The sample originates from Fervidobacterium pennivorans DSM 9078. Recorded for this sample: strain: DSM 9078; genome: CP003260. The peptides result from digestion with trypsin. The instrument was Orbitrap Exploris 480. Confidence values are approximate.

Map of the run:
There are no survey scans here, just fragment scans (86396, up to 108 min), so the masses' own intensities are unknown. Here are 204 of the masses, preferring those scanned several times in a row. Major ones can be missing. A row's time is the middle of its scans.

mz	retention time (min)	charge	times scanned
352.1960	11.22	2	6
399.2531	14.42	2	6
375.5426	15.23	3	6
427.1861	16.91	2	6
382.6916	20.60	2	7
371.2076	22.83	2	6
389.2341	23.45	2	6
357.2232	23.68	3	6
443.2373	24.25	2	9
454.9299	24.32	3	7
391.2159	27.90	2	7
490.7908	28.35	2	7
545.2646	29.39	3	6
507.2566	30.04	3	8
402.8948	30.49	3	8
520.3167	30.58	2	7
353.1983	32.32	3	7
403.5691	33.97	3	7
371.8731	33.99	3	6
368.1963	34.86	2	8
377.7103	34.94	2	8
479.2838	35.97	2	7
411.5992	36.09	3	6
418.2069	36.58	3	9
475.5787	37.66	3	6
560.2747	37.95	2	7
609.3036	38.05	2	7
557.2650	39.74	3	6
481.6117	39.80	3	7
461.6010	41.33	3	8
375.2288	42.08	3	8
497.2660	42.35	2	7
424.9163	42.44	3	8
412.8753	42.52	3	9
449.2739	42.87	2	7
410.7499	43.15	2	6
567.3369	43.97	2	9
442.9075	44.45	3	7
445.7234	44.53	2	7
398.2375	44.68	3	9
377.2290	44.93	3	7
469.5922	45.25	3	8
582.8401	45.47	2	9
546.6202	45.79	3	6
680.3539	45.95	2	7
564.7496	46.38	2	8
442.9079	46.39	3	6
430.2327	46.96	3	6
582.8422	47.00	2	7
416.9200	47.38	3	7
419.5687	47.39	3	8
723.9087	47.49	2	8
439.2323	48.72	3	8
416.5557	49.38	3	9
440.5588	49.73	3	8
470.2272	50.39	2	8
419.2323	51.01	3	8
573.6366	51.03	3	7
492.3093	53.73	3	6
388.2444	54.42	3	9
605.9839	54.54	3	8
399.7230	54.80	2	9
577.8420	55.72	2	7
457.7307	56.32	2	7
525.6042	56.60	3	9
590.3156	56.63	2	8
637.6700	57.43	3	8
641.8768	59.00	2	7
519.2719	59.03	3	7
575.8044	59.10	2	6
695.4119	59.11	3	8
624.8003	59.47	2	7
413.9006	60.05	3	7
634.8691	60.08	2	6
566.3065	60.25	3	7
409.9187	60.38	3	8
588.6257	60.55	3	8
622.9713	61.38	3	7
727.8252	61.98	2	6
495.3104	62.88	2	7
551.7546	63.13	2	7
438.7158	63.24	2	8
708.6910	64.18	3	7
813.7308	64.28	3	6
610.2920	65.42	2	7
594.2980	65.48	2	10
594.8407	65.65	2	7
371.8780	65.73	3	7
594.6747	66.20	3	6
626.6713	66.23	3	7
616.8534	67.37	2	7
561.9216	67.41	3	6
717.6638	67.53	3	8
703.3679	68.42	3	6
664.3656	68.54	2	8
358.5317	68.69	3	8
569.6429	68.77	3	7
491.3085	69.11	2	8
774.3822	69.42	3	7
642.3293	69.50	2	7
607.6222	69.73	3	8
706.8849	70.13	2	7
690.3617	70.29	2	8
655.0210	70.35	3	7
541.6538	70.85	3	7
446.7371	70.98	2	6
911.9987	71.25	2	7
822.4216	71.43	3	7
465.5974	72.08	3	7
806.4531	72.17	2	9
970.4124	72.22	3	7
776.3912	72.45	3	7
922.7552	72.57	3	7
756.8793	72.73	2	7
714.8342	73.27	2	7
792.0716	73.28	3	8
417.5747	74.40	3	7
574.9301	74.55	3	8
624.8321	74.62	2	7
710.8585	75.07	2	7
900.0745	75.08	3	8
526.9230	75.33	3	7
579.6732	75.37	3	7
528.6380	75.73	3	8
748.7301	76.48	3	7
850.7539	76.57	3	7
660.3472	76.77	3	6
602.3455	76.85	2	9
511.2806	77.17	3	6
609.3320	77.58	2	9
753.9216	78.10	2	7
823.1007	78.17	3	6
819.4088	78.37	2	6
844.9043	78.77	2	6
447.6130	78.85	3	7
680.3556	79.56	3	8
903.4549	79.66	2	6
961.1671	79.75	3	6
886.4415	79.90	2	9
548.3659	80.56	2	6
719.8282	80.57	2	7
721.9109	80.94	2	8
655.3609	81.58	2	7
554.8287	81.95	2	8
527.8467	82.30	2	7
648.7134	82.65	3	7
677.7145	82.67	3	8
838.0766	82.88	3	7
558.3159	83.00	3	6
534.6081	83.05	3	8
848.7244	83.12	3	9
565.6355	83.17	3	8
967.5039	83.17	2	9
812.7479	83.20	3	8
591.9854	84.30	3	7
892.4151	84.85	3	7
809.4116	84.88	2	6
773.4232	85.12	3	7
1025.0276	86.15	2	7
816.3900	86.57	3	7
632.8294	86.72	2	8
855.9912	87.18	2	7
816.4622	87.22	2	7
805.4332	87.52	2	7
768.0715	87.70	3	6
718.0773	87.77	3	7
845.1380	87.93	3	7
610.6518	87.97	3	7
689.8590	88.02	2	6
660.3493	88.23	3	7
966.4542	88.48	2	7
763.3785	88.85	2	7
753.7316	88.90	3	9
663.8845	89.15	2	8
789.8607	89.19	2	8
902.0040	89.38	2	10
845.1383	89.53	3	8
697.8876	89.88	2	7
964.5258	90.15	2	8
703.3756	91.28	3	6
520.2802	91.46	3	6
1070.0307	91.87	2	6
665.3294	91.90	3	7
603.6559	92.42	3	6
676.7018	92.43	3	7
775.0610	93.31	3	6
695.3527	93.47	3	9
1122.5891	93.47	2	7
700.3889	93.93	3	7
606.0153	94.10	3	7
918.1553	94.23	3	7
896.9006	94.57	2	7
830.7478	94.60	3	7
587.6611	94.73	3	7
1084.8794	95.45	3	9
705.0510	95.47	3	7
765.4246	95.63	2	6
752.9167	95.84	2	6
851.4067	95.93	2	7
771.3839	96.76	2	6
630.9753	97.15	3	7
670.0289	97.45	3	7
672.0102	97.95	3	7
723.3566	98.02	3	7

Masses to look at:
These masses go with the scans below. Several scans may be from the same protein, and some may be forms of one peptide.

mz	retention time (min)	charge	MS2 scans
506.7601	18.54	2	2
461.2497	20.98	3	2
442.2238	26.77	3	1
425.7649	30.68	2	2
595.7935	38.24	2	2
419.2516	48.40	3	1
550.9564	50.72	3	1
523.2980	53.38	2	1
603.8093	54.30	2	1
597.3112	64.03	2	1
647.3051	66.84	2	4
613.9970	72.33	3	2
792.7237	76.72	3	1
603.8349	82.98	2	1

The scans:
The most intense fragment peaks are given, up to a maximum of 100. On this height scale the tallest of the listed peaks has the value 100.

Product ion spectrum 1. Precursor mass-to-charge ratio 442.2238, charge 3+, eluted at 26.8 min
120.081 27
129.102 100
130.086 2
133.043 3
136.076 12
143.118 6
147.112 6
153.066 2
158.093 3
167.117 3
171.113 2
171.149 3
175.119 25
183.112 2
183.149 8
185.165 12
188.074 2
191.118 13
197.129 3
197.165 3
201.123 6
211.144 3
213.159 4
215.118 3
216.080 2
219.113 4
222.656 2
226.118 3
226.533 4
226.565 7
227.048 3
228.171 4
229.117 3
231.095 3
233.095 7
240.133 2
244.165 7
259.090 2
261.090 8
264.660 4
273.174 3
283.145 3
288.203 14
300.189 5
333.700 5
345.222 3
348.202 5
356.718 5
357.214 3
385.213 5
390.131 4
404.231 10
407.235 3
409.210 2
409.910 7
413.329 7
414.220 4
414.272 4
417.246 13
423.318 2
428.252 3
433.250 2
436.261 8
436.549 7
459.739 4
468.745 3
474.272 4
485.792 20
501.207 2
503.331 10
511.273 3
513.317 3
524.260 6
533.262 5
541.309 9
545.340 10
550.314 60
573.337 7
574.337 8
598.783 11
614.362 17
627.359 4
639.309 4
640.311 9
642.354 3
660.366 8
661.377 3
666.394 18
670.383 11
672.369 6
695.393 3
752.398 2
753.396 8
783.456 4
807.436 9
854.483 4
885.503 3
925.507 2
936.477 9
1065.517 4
Shortlist:
1) KMEEFDKELR (confidence 0.99)
Source protein: Endonuclease MutS2 (mutS2, H9UAQ2)
Peak assignments:
175.119: y1+
288.203: y2+
417.246: y3+
545.340: y4+
273.174: y4++
660.366: y5+
807.436: y6+
936.477: y7+
468.745: y7++
1065.517: y8+
533.262: y8++
598.783: y9++
158.093: y1-NH3+
264.660: y4-NH3++
642.354: y5-H2O+
459.739: y7-H2O++
524.260: y8-H2O++
436.549: precursor-NH3+++
390.131: internal MEE
120.081: F immonium

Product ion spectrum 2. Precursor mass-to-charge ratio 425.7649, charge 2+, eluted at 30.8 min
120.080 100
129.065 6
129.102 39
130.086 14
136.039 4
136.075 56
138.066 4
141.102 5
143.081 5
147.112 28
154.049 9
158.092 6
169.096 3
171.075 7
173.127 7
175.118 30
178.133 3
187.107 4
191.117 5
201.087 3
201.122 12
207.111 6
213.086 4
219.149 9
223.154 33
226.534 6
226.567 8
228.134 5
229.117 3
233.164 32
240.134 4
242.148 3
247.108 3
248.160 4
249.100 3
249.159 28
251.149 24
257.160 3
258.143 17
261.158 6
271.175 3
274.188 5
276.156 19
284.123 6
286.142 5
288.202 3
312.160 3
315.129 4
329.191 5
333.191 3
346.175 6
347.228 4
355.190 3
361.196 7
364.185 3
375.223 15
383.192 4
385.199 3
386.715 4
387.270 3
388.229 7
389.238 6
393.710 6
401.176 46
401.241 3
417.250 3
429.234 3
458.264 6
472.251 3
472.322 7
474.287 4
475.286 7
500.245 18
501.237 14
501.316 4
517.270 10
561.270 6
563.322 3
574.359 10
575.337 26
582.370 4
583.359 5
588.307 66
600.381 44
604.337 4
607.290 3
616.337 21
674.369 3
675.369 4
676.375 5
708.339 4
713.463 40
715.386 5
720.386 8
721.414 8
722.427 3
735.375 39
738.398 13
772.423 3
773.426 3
Shortlist:
1) HIVNIVR (confidence 0.99)
Source protein: Endonuclease MutS2 (mutS2, H9UAQ2)
Peak assignments:
175.118: y1+
274.188: y2+
387.270: y3+
501.316: y4+
600.381: y5+
713.463: y6+
251.149: b2+
158.092: y1-NH3+
257.160: y2-NH3+
583.359: y5-NH3+
223.154: a2+
417.250: precursor-NH3++

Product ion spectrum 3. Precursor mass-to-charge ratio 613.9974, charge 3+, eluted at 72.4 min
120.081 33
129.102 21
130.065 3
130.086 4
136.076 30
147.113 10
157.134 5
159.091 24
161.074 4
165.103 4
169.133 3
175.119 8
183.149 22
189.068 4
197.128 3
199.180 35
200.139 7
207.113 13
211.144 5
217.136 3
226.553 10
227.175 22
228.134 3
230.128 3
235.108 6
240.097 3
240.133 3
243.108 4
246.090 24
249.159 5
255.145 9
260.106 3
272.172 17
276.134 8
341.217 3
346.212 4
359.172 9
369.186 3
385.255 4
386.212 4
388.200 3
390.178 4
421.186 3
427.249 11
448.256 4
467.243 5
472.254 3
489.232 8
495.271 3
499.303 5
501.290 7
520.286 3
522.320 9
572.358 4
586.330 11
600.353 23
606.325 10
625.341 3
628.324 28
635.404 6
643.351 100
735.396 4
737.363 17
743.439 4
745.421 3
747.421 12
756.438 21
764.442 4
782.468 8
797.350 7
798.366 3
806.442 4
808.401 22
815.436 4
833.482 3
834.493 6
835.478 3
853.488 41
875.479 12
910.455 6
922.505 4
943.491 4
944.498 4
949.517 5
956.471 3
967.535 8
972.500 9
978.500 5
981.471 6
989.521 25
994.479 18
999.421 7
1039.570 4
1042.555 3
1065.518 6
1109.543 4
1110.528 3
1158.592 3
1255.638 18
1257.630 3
Shortlist:
1) ILMNIPGASHAFEIAQK (confidence 0.99)
Source protein: Endonuclease MutS2 (mutS2, H9UAQ2)
Peak assignments:
147.113: y1+
346.212: y3+
735.396: y6+
806.442: y7+
943.491: y8+
1158.592: y11+
1255.638: y12+
628.324: y12++
227.175: b2+
472.254: b4+
129.102: y1-H2O+
130.086: y1-NH3+
199.180: a2+
120.081: F immonium
944.498: y8+ isotope
Likely interfering peptide: KMQIVFQNPIGSLNPR (3+), giving y1+ 175.119, y2+ 272.172, y3+ 386.212, b3+ 388.200, y5+ 586.330, b5+ 600.353, y6+ 643.351, b6+ 747.421, y7+ 756.438, y8+ 853.488, b7+ 875.479, y9+ 967.535, b8+ 989.521

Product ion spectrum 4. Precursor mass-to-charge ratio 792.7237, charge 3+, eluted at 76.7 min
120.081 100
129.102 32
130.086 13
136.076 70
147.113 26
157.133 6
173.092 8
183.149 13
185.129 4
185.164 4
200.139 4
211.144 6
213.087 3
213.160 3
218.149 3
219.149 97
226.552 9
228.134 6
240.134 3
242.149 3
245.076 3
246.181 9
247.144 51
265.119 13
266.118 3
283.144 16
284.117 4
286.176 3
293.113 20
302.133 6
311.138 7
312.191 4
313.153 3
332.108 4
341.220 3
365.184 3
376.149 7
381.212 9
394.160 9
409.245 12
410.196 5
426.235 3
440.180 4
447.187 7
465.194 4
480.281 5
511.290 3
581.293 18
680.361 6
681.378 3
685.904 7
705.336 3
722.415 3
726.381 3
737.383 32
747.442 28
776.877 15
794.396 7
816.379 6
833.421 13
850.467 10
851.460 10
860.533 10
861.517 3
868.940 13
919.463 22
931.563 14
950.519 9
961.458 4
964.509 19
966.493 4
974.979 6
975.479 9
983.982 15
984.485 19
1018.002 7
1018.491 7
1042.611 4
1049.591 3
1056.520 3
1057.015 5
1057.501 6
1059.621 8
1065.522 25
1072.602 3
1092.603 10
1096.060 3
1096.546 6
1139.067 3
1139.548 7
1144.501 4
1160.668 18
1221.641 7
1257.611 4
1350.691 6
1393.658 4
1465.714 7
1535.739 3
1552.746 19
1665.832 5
Shortlist:
1) VFYETALSDEEKNIGVGDYVK (confidence 0.99)
Source protein: Endonuclease MutS2 (mutS2, H9UAQ2)
Peak assignments:
147.113: y1+
246.181: y2+
409.245: y3+
581.293: y5+
680.361: y6+
737.383: y7+
850.467: y8+
964.509: y9+
1092.603: y10+
1221.641: y11+
1350.691: y12+
1465.714: y13+
1552.746: y14+
776.877: y14++
1665.832: y15+
833.421: y15++
868.940: y16++
919.463: y17++
983.982: y18++
1065.522: y19++
247.144: b2+
129.102: y1-H2O+
130.086: y1-NH3+
974.979: y18-H2O++
1056.520: y19-H2O++
219.149: a2+
157.133: internal AL-CO
173.092: internal TA
185.129: internal AL
200.139: internal NI-CO
228.134: internal NI
245.076: internal DE
265.119: internal YE-CO
283.144: internal FY-CO
286.176: internal TAL
293.113: internal YE
302.133: internal ETA
311.138: internal FY
332.108: internal SDE
376.149: internal YET-H2O
394.160: internal YET
440.180: internal FYE
465.194: internal YETA
120.081: F immonium
136.076: Y immonium
975.479: y18-H2O++ isotope
984.485: y18++ isotope
1057.015: y19-H2O++ isotope

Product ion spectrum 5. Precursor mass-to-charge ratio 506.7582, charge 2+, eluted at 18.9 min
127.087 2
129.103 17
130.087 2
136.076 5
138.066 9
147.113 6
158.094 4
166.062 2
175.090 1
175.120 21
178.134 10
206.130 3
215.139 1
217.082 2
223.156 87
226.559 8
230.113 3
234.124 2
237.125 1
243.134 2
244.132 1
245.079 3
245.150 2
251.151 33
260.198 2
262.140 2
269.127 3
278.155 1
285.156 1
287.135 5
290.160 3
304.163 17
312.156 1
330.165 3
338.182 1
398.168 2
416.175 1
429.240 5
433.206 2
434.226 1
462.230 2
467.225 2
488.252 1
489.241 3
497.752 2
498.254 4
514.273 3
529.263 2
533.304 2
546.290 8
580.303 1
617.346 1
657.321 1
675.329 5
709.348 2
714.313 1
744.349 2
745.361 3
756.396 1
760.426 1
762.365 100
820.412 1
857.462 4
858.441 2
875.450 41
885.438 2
Shortlist:
1) HISELEER (confidence 0.99)
Source protein: Endonuclease MutS2 (mutS2, H9UAQ2)
Peak assignments:
175.120: y1+
304.163: y2+
433.206: y3+
546.290: y4+
675.329: y5+
762.365: y6+
875.450: y7+
251.151: b2+
338.182: b3+
467.225: b4+
580.303: b5+
709.348: b6+
158.094: y1-NH3+
287.135: y2-NH3+
416.175: y3-NH3+
529.263: y4-NH3+
657.321: y5-H2O+
744.349: y6-H2O+
223.156: a2+
497.752: precursor-H2O++
215.139: internal EL-CO
217.082: internal SE
243.134: internal EL
312.156: internal ISE-H2O
330.165: internal ISE

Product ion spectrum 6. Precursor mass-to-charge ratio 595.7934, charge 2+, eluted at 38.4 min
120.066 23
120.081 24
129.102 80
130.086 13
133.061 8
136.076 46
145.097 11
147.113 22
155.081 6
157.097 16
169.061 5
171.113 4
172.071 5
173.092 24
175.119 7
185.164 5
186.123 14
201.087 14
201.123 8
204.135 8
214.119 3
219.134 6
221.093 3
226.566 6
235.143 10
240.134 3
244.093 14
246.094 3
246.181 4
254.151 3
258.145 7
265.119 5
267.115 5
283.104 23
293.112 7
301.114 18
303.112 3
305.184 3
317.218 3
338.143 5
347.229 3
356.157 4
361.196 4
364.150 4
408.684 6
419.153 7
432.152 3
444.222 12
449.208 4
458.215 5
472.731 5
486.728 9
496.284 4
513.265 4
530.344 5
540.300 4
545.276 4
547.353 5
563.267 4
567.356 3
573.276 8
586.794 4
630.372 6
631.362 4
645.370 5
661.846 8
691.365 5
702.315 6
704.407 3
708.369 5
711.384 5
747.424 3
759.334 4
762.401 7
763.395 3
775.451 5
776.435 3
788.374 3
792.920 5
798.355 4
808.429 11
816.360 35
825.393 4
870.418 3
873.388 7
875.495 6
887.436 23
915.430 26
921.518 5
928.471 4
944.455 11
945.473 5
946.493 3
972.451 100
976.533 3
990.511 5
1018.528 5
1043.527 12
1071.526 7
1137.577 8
Shortlist:
1) FGRPDEGGVGVT (confidence 0.99)
Source protein: Endonuclease MutS2 (mutS2, H9UAQ2)
Peak assignments:
120.066: y1+
219.134: y2+
1043.527: y11+
361.196: b3+
573.276: b5+
702.315: b6+
759.334: b7+
816.360: b8+
408.684: b8++
915.430: b9+
458.215: b9++
972.451: b10+
486.728: b10++
1071.526: b11+
201.123: y2-H2O+
258.145: y3-H2O+
798.355: b8-H2O+
449.208: b9-H2O++
887.436: a9+
944.455: a10+
586.794: precursor-H2O++
214.119: internal GGV
244.093: internal EGG
120.081: F immonium

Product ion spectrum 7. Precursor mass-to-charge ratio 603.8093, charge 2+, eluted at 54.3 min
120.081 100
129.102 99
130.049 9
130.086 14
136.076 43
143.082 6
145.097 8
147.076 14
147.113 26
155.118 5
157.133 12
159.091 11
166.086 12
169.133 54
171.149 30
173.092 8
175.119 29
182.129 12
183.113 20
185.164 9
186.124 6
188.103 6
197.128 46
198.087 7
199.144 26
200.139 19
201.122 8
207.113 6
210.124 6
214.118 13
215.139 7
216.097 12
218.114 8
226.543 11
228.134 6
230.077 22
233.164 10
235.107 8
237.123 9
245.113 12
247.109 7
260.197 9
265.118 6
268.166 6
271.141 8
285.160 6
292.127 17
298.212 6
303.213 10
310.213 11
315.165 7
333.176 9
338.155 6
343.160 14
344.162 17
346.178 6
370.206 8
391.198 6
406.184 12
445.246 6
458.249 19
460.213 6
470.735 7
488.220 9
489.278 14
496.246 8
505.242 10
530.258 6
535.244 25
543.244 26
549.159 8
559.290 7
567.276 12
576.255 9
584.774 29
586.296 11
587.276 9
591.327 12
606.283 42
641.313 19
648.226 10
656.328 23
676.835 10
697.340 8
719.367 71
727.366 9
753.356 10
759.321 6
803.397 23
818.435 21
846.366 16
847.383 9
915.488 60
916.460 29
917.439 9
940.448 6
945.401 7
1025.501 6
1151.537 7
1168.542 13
Shortlist:
1) SGFPVLAGESSR (confidence 0.99)
Source protein: Endonuclease MutS2 (mutS2, H9UAQ2)
Peak assignments:
175.119: y1+
535.244: y5+
606.283: y6+
719.367: y7+
818.435: y8+
915.488: y9+
458.249: y9++
292.127: b3+
460.213: y4-H2O+
310.213: internal PVL
120.081: F immonium

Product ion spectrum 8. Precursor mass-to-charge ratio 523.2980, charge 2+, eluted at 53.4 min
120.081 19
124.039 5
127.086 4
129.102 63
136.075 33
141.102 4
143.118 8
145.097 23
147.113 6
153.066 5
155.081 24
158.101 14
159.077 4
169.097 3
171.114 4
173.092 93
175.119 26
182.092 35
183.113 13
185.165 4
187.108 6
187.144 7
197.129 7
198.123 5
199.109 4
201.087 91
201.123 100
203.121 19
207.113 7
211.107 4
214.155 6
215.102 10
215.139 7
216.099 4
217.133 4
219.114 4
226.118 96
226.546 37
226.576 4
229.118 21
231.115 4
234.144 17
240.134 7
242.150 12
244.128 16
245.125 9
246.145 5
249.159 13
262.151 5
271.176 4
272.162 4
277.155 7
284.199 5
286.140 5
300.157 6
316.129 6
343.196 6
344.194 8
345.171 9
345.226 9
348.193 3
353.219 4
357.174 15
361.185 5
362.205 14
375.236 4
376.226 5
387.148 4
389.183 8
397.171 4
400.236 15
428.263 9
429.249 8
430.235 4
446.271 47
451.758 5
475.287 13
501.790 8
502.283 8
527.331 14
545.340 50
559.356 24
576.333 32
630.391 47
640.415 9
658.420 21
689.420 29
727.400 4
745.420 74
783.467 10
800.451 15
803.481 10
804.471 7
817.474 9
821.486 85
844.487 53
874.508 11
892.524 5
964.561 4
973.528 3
Shortlist:
1) DLQITLQSK (confidence 0.99)
Source protein: Endonuclease MutS2 (mutS2, H9UAQ2)
Peak assignments:
147.113: y1+
234.144: y2+
362.205: y3+
475.287: y4+
576.333: y5+
689.420: y6+
817.474: y7+
229.118: b2+
357.174: b3+
129.102: y1-H2O+
344.194: y3-H2O+
345.171: y3-NH3+
800.451: y7-NH3+
400.236: y7-H2O++
211.107: b2-H2O+
201.123: a2+
Likely interfering peptide: AEVDALTGLR (2+), giving y1+ 175.119, b2+ 201.087, b3+ 300.157, y3+ 345.226, y4+ 446.271, y5+ 559.356, y6+ 630.391, y7+ 745.420, y8+ 844.487, y9+ 973.528

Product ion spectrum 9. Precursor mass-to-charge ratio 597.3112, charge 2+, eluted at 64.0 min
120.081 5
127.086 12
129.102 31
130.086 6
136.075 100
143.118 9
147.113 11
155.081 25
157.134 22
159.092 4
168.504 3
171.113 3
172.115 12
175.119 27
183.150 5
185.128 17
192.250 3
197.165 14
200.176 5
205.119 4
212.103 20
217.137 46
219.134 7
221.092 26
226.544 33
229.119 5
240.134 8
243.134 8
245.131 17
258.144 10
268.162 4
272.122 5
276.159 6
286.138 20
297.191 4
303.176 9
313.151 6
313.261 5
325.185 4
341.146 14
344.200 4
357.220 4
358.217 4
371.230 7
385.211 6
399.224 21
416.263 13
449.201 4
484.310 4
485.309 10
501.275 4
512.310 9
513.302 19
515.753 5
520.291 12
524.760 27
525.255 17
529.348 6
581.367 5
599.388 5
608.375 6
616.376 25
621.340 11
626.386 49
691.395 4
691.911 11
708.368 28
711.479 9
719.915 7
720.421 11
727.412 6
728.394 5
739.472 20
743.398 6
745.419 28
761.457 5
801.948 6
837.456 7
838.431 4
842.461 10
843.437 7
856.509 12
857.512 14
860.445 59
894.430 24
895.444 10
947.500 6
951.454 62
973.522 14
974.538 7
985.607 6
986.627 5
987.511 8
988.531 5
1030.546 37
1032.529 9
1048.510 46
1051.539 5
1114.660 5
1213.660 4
Shortlist:
1) YGLDESILQR (confidence 0.99)
Source protein: Endonuclease MutS2 (mutS2, H9UAQ2)
Peak assignments:
175.119: y1+
303.176: y2+
416.263: y3+
529.348: y4+
616.376: y5+
745.419: y6+
860.445: y7+
973.522: y8+
1030.546: y9+
221.092: b2+
449.201: b4+
512.310: y4-NH3+
727.412: y6-H2O+
728.394: y6-NH3+
286.138: internal GLD
136.075: Y immonium

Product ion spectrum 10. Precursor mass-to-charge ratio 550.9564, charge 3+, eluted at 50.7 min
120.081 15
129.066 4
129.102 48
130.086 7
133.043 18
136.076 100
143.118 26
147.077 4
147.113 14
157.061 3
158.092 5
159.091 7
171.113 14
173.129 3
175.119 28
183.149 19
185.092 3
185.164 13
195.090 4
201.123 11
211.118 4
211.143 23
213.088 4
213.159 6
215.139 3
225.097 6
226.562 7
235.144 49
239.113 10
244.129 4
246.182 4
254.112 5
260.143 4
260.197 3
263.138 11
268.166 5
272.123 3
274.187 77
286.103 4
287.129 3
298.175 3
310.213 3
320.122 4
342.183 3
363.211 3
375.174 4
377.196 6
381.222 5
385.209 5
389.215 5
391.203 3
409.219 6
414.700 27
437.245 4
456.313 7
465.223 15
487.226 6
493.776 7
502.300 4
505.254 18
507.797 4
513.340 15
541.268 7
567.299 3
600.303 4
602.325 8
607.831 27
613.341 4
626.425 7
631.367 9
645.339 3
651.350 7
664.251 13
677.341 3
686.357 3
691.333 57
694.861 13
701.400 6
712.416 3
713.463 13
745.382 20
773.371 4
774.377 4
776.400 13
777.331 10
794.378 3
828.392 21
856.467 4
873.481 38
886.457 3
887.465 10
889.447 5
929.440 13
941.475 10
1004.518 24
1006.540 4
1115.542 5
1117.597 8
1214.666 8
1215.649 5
Shortlist:
1) VYSSPLMKNEIDVR (confidence 0.99)
Source protein: Endonuclease MutS2 (mutS2, H9UAQ2)
Peak assignments:
175.119: y1+
274.187: y2+
389.215: y3+
502.300: y4+
745.382: y6+
873.481: y7+
437.245: y7++
1004.518: y8+
1117.597: y9+
1214.666: y10+
607.831: y10++
651.350: y11++
694.861: y12++
776.400: y13++
263.138: b2+
158.092: y1-NH3+
613.341: y5-H2O+
856.467: y7-NH3+
686.357: y12-NH3++
889.447: b8-NH3+
235.144: a2+
254.112: internal SSP-H2O
272.123: internal SSP
298.175: internal SPL
342.183: internal PLM
385.209: internal SSPL
136.076: Y immonium

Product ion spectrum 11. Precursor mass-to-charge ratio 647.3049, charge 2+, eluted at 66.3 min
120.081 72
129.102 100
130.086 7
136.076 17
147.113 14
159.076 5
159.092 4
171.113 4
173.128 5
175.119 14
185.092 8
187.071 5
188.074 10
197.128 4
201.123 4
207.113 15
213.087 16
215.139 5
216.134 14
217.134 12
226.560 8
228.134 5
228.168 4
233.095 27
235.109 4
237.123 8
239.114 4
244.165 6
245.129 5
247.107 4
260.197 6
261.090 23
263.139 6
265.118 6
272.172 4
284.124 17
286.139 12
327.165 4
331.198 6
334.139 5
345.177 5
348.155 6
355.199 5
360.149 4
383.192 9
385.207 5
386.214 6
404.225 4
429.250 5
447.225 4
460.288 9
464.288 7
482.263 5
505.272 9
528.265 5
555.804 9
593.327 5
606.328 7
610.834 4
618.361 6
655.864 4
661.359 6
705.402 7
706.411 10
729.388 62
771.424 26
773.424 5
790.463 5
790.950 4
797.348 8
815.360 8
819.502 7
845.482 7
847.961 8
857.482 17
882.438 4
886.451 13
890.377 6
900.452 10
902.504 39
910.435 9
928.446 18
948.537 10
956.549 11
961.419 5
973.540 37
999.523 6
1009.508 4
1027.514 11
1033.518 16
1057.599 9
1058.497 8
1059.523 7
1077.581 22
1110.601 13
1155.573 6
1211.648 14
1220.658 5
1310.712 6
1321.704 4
Shortlist:
1) MEFDPETLSPK (confidence 0.85)
Source protein: Endonuclease MutS2 (mutS2, H9UAQ2)
Peak assignments:
147.113: y1+
244.165: y2+
331.198: y3+
771.424: y7+
386.214: y7++
886.451: y8+
1033.518: y9+
261.090: b2+
129.102: y1-H2O+
130.086: y1-NH3+
233.095: a2+
120.081: F immonium

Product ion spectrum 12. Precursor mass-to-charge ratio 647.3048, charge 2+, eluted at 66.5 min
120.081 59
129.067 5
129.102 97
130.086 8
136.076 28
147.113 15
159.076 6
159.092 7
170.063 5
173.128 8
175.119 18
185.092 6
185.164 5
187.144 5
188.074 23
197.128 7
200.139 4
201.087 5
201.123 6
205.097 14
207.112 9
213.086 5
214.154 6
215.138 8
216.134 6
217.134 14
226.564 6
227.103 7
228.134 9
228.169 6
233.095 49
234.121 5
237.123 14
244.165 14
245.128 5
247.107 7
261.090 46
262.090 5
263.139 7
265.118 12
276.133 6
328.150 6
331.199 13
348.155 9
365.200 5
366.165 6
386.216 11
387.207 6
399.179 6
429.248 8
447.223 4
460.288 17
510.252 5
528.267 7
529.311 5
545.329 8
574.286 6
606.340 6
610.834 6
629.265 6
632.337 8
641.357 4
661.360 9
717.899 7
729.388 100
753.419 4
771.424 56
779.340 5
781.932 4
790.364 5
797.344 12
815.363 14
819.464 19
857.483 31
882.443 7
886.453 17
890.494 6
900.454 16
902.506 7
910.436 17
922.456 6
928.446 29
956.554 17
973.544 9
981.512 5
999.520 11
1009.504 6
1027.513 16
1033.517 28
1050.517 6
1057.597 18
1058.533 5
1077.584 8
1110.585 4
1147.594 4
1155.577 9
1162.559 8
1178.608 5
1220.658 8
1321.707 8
The same precursor as scan 11 and at about the same time. Recurring here: scan 11's b2+, y1+, y2+, y3+, y7+, y7++, y8+ and y9+.
Shortlist:
1) MEFDPETLSPK (confidence 0.99)
Source protein: Endonuclease MutS2 (mutS2, H9UAQ2)
Peak assignments:
147.113: y1+
244.165: y2+
331.199: y3+
545.329: y5+
771.424: y7+
386.216: y7++
886.453: y8+
1033.517: y9+
1162.559: y10+
261.090: b2+
129.102: y1-H2O+
130.086: y1-NH3+
753.419: y7-H2O+
233.095: a2+
328.150: internal PET
528.267: internal PETLS
120.081: F immonium

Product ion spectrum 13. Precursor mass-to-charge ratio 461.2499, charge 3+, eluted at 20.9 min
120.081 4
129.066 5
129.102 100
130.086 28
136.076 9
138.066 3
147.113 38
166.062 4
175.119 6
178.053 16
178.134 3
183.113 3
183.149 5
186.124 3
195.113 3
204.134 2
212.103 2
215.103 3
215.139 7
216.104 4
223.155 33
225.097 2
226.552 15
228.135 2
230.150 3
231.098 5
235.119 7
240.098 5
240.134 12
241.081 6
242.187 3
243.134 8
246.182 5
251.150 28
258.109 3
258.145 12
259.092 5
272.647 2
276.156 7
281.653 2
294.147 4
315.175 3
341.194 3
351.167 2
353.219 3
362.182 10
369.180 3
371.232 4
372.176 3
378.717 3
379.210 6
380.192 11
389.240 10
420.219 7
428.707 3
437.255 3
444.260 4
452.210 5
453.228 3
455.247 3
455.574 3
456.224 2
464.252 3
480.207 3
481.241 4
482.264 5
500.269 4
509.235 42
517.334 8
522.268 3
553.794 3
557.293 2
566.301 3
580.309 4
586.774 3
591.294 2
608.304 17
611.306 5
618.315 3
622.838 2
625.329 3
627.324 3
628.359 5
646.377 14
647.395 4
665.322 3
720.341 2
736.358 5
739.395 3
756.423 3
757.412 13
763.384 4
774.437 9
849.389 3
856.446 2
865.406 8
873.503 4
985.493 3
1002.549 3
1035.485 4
Shortlist:
1) HIEEVQEKLEK (confidence 0.99)
Source protein: Endonuclease MutS2 (mutS2, H9UAQ2)
Peak assignments:
147.113: y1+
276.156: y2+
389.240: y3+
517.334: y4+
646.377: y5+
774.437: y6+
873.503: y7+
437.255: y7++
1002.549: y8+
566.301: y9++
622.838: y10++
251.150: b2+
380.192: b3+
509.235: b4+
608.304: b5+
736.358: b6+
865.406: b7+
553.794: b9++
618.315: b10++
129.102: y1-H2O+
130.086: y1-NH3+
258.145: y2-H2O+
371.232: y3-H2O+
628.359: y5-H2O+
315.175: y5-NH3++
756.423: y6-H2O+
757.412: y6-NH3+
378.717: y6-H2O++
379.210: y6-NH3++
557.293: y9-H2O++
362.182: b3-H2O+
223.155: a2+
481.241: a4+
580.309: a5+
455.247: precursor-H2O+++
455.574: precursor-NH3+++
215.139: internal IE-CO
228.135: internal VQ
231.098: internal EE-CO
240.098: internal QE-H2O
241.081: internal EE-H2O
242.187: internal KL
243.134: internal IE
258.109: internal QE
259.092: internal EE
372.176: internal IEE
500.269: internal EKLE

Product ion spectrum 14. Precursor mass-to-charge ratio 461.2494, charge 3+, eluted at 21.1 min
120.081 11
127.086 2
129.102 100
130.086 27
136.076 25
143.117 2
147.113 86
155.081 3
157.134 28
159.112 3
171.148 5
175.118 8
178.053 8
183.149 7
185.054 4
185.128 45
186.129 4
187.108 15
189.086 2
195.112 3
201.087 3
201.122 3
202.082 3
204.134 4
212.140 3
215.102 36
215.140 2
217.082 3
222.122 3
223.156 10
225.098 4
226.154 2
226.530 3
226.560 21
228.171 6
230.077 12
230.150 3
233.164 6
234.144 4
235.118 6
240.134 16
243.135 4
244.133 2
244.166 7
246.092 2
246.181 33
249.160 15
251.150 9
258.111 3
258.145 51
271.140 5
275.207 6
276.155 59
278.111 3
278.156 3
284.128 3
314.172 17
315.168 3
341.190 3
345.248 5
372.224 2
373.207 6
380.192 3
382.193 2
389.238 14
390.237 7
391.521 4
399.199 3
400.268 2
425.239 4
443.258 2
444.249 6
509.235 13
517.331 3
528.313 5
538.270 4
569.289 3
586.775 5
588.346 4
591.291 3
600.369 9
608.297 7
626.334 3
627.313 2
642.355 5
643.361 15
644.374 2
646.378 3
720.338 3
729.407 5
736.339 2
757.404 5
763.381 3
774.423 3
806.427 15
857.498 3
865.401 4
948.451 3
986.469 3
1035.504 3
Same precursor as scan 13 and at about the same time. Recurring here: that scan's b4+, b5+, b7+, y1+, y2+, y3+, y4+ and y5+.
Shortlist:
1) HIEEVQEKLEK (confidence 0.99)
Source protein: Endonuclease MutS2 (mutS2, H9UAQ2)
Peak assignments:
147.113: y1+
276.155: y2+
389.238: y3+
517.331: y4+
646.378: y5+
251.150: b2+
380.192: b3+
509.235: b4+
608.297: b5+
865.401: b7+
129.102: y1-H2O+
130.086: y1-NH3+
258.145: y2-H2O+
757.404: y6-NH3+
223.156: a2+

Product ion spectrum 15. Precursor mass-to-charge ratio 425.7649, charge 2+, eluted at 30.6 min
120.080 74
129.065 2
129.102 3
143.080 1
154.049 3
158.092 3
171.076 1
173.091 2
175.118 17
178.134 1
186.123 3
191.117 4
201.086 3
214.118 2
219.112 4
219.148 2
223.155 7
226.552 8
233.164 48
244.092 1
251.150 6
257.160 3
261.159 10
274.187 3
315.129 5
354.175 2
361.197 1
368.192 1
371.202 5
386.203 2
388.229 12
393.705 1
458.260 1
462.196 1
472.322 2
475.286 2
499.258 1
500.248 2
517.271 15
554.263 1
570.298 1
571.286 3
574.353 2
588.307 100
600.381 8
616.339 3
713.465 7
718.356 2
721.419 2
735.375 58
Same precursor as scan 2 and at about the same time. The peaks in common include scan 2's b2+, y1+, y2+, y5+ and y6+.
Shortlist:
1) HIVNIVR (confidence 0.55)
2) HIVINVR (confidence 0.10)
Source protein: Endonuclease MutS2 (mutS2, H9UAQ2), if the peptide is right
Peak assignments for the leading candidate:
175.118: y1+
274.187: y2+
600.381: y5+
713.465: y6+
251.150: b2+
158.092: y1-NH3+
257.160: y2-NH3+
223.155: a2+

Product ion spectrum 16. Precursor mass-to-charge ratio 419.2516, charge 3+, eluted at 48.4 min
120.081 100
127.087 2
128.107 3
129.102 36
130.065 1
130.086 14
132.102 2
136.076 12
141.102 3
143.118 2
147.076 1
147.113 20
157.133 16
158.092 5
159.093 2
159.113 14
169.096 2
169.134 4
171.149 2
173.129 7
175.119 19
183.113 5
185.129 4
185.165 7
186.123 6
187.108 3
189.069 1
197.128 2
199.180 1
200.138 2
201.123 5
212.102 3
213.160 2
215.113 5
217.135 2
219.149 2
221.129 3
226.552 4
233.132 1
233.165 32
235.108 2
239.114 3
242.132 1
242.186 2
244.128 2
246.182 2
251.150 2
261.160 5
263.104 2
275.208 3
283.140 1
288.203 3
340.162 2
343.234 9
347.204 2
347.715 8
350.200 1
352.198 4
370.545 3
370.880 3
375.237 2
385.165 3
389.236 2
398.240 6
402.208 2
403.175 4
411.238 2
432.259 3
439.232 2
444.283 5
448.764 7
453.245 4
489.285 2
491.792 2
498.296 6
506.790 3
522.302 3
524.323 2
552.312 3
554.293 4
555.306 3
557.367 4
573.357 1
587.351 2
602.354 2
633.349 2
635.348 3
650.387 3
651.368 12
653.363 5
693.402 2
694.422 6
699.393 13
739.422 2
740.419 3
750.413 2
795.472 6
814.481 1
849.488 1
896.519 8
Shortlist:
1) FIVTTHLTPVK (confidence 0.99)
Source protein: Endonuclease MutS2 (mutS2, H9UAQ2)
Peak assignments:
147.113: y1+
246.182: y2+
343.234: y3+
444.283: y4+
557.367: y5+
694.422: y6+
347.715: y6++
795.472: y7+
398.240: y7++
896.519: y8+
448.764: y8++
498.296: y9++
261.160: b2+
129.102: y1-H2O+
130.086: y1-NH3+
389.236: y7-H2O++
233.165: a2+
169.134: internal PV-CO
173.129: internal VT-CO
183.113: internal VT-H2O
185.165: internal IV-CO
197.128: internal PV
201.123: internal VT
213.160: internal IV
239.114: internal TH
251.150: internal HL
340.162: internal TTH
352.198: internal THL
439.232: internal VTTH
453.245: internal TTHL
120.081: F immonium

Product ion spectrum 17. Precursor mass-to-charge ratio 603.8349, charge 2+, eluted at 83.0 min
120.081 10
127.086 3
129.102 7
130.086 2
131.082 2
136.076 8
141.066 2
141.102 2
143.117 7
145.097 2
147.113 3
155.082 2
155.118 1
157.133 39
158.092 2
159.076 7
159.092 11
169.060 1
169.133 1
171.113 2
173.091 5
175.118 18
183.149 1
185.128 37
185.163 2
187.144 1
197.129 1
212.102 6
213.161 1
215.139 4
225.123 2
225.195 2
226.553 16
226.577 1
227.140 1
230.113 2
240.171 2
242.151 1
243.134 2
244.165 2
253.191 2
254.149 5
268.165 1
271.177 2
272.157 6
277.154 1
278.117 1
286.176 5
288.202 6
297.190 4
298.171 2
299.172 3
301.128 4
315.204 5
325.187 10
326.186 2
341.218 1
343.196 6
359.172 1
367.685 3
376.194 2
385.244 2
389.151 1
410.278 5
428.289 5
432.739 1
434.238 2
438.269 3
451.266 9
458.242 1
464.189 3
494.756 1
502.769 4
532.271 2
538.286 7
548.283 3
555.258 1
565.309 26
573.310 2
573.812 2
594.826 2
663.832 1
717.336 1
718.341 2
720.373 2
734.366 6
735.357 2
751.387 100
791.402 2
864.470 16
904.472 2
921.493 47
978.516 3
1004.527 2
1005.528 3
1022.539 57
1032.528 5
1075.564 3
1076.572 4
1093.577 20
Shortlist:
1) LATGIWNYLR (confidence 0.99)
Source protein: Endonuclease MutS2 (mutS2, H9UAQ2)
Peak assignments:
175.118: y1+
288.202: y2+
451.266: y3+
565.309: y4+
751.387: y5+
376.194: y5++
864.470: y6+
432.739: y6++
921.493: y7+
1022.539: y8+
1093.577: y9+
185.128: b2+
286.176: b3+
343.196: b4+
158.092: y1-NH3+
271.177: y2-NH3+
434.238: y3-NH3+
548.283: y4-NH3+
734.366: y5-NH3+
367.685: y5-NH3++
904.472: y7-NH3+
1004.527: y8-H2O+
502.769: y8-H2O++
1075.564: y9-H2O+
538.286: y9-H2O++
268.165: b3-H2O+
325.187: b4-H2O+
438.269: b5-H2O+
157.133: a2+
315.204: a4+
594.826: precursor-H2O++
131.082: internal TG-CO
141.066: internal TG-H2O
143.117: internal GI-CO
145.097: internal AT-CO
155.082: internal AT-H2O
159.076: internal TG
171.113: internal GI
173.091: internal AT
212.102: internal ATG-H2O
230.113: internal ATG
277.154: internal YL
301.128: internal WN
458.242: internal TGIW
464.189: internal WNY
136.076: Y immonium
159.092: W immonium

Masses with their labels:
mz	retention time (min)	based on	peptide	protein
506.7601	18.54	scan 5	HISELEER	mutS2
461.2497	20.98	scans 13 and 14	HIEEVQEKLEK	mutS2
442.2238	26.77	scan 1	KMEEFDKELR	mutS2
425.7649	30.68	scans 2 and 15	HIVNIVR	mutS2
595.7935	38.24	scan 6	FGRPDEGGVGVT	mutS2
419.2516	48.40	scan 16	FIVTTHLTPVK	mutS2
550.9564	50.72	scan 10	VYSSPLMKNEIDVR	mutS2
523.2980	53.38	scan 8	DLQITLQSK	mutS2
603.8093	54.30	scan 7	SGFPVLAGESSR	mutS2
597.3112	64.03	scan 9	YGLDESILQR	mutS2
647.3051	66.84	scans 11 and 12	MEFDPETLSPK	mutS2
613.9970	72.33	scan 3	ILMNIPGASHAFEIAQK	mutS2
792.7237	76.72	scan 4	VFYETALSDEEKNIGVGDYVK	mutS2
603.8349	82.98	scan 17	LATGIWNYLR	mutS2

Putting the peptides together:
- Scans 1, 2, 3, 4, 5, 6, 7, 8, 9, 10, 11, 12, 13, 14, 16 and 17: 14 peptides of Endonuclease MutS2 (mutS2, H9UAQ2). These scans cover residues 375-386, 412-418, 461-471, 485-495, 498-524, 546-553, 582-591, 603-611, 632-663, 727-740, 777-786 and 796-807 of its 811 residues. Scan 15 may belong here too.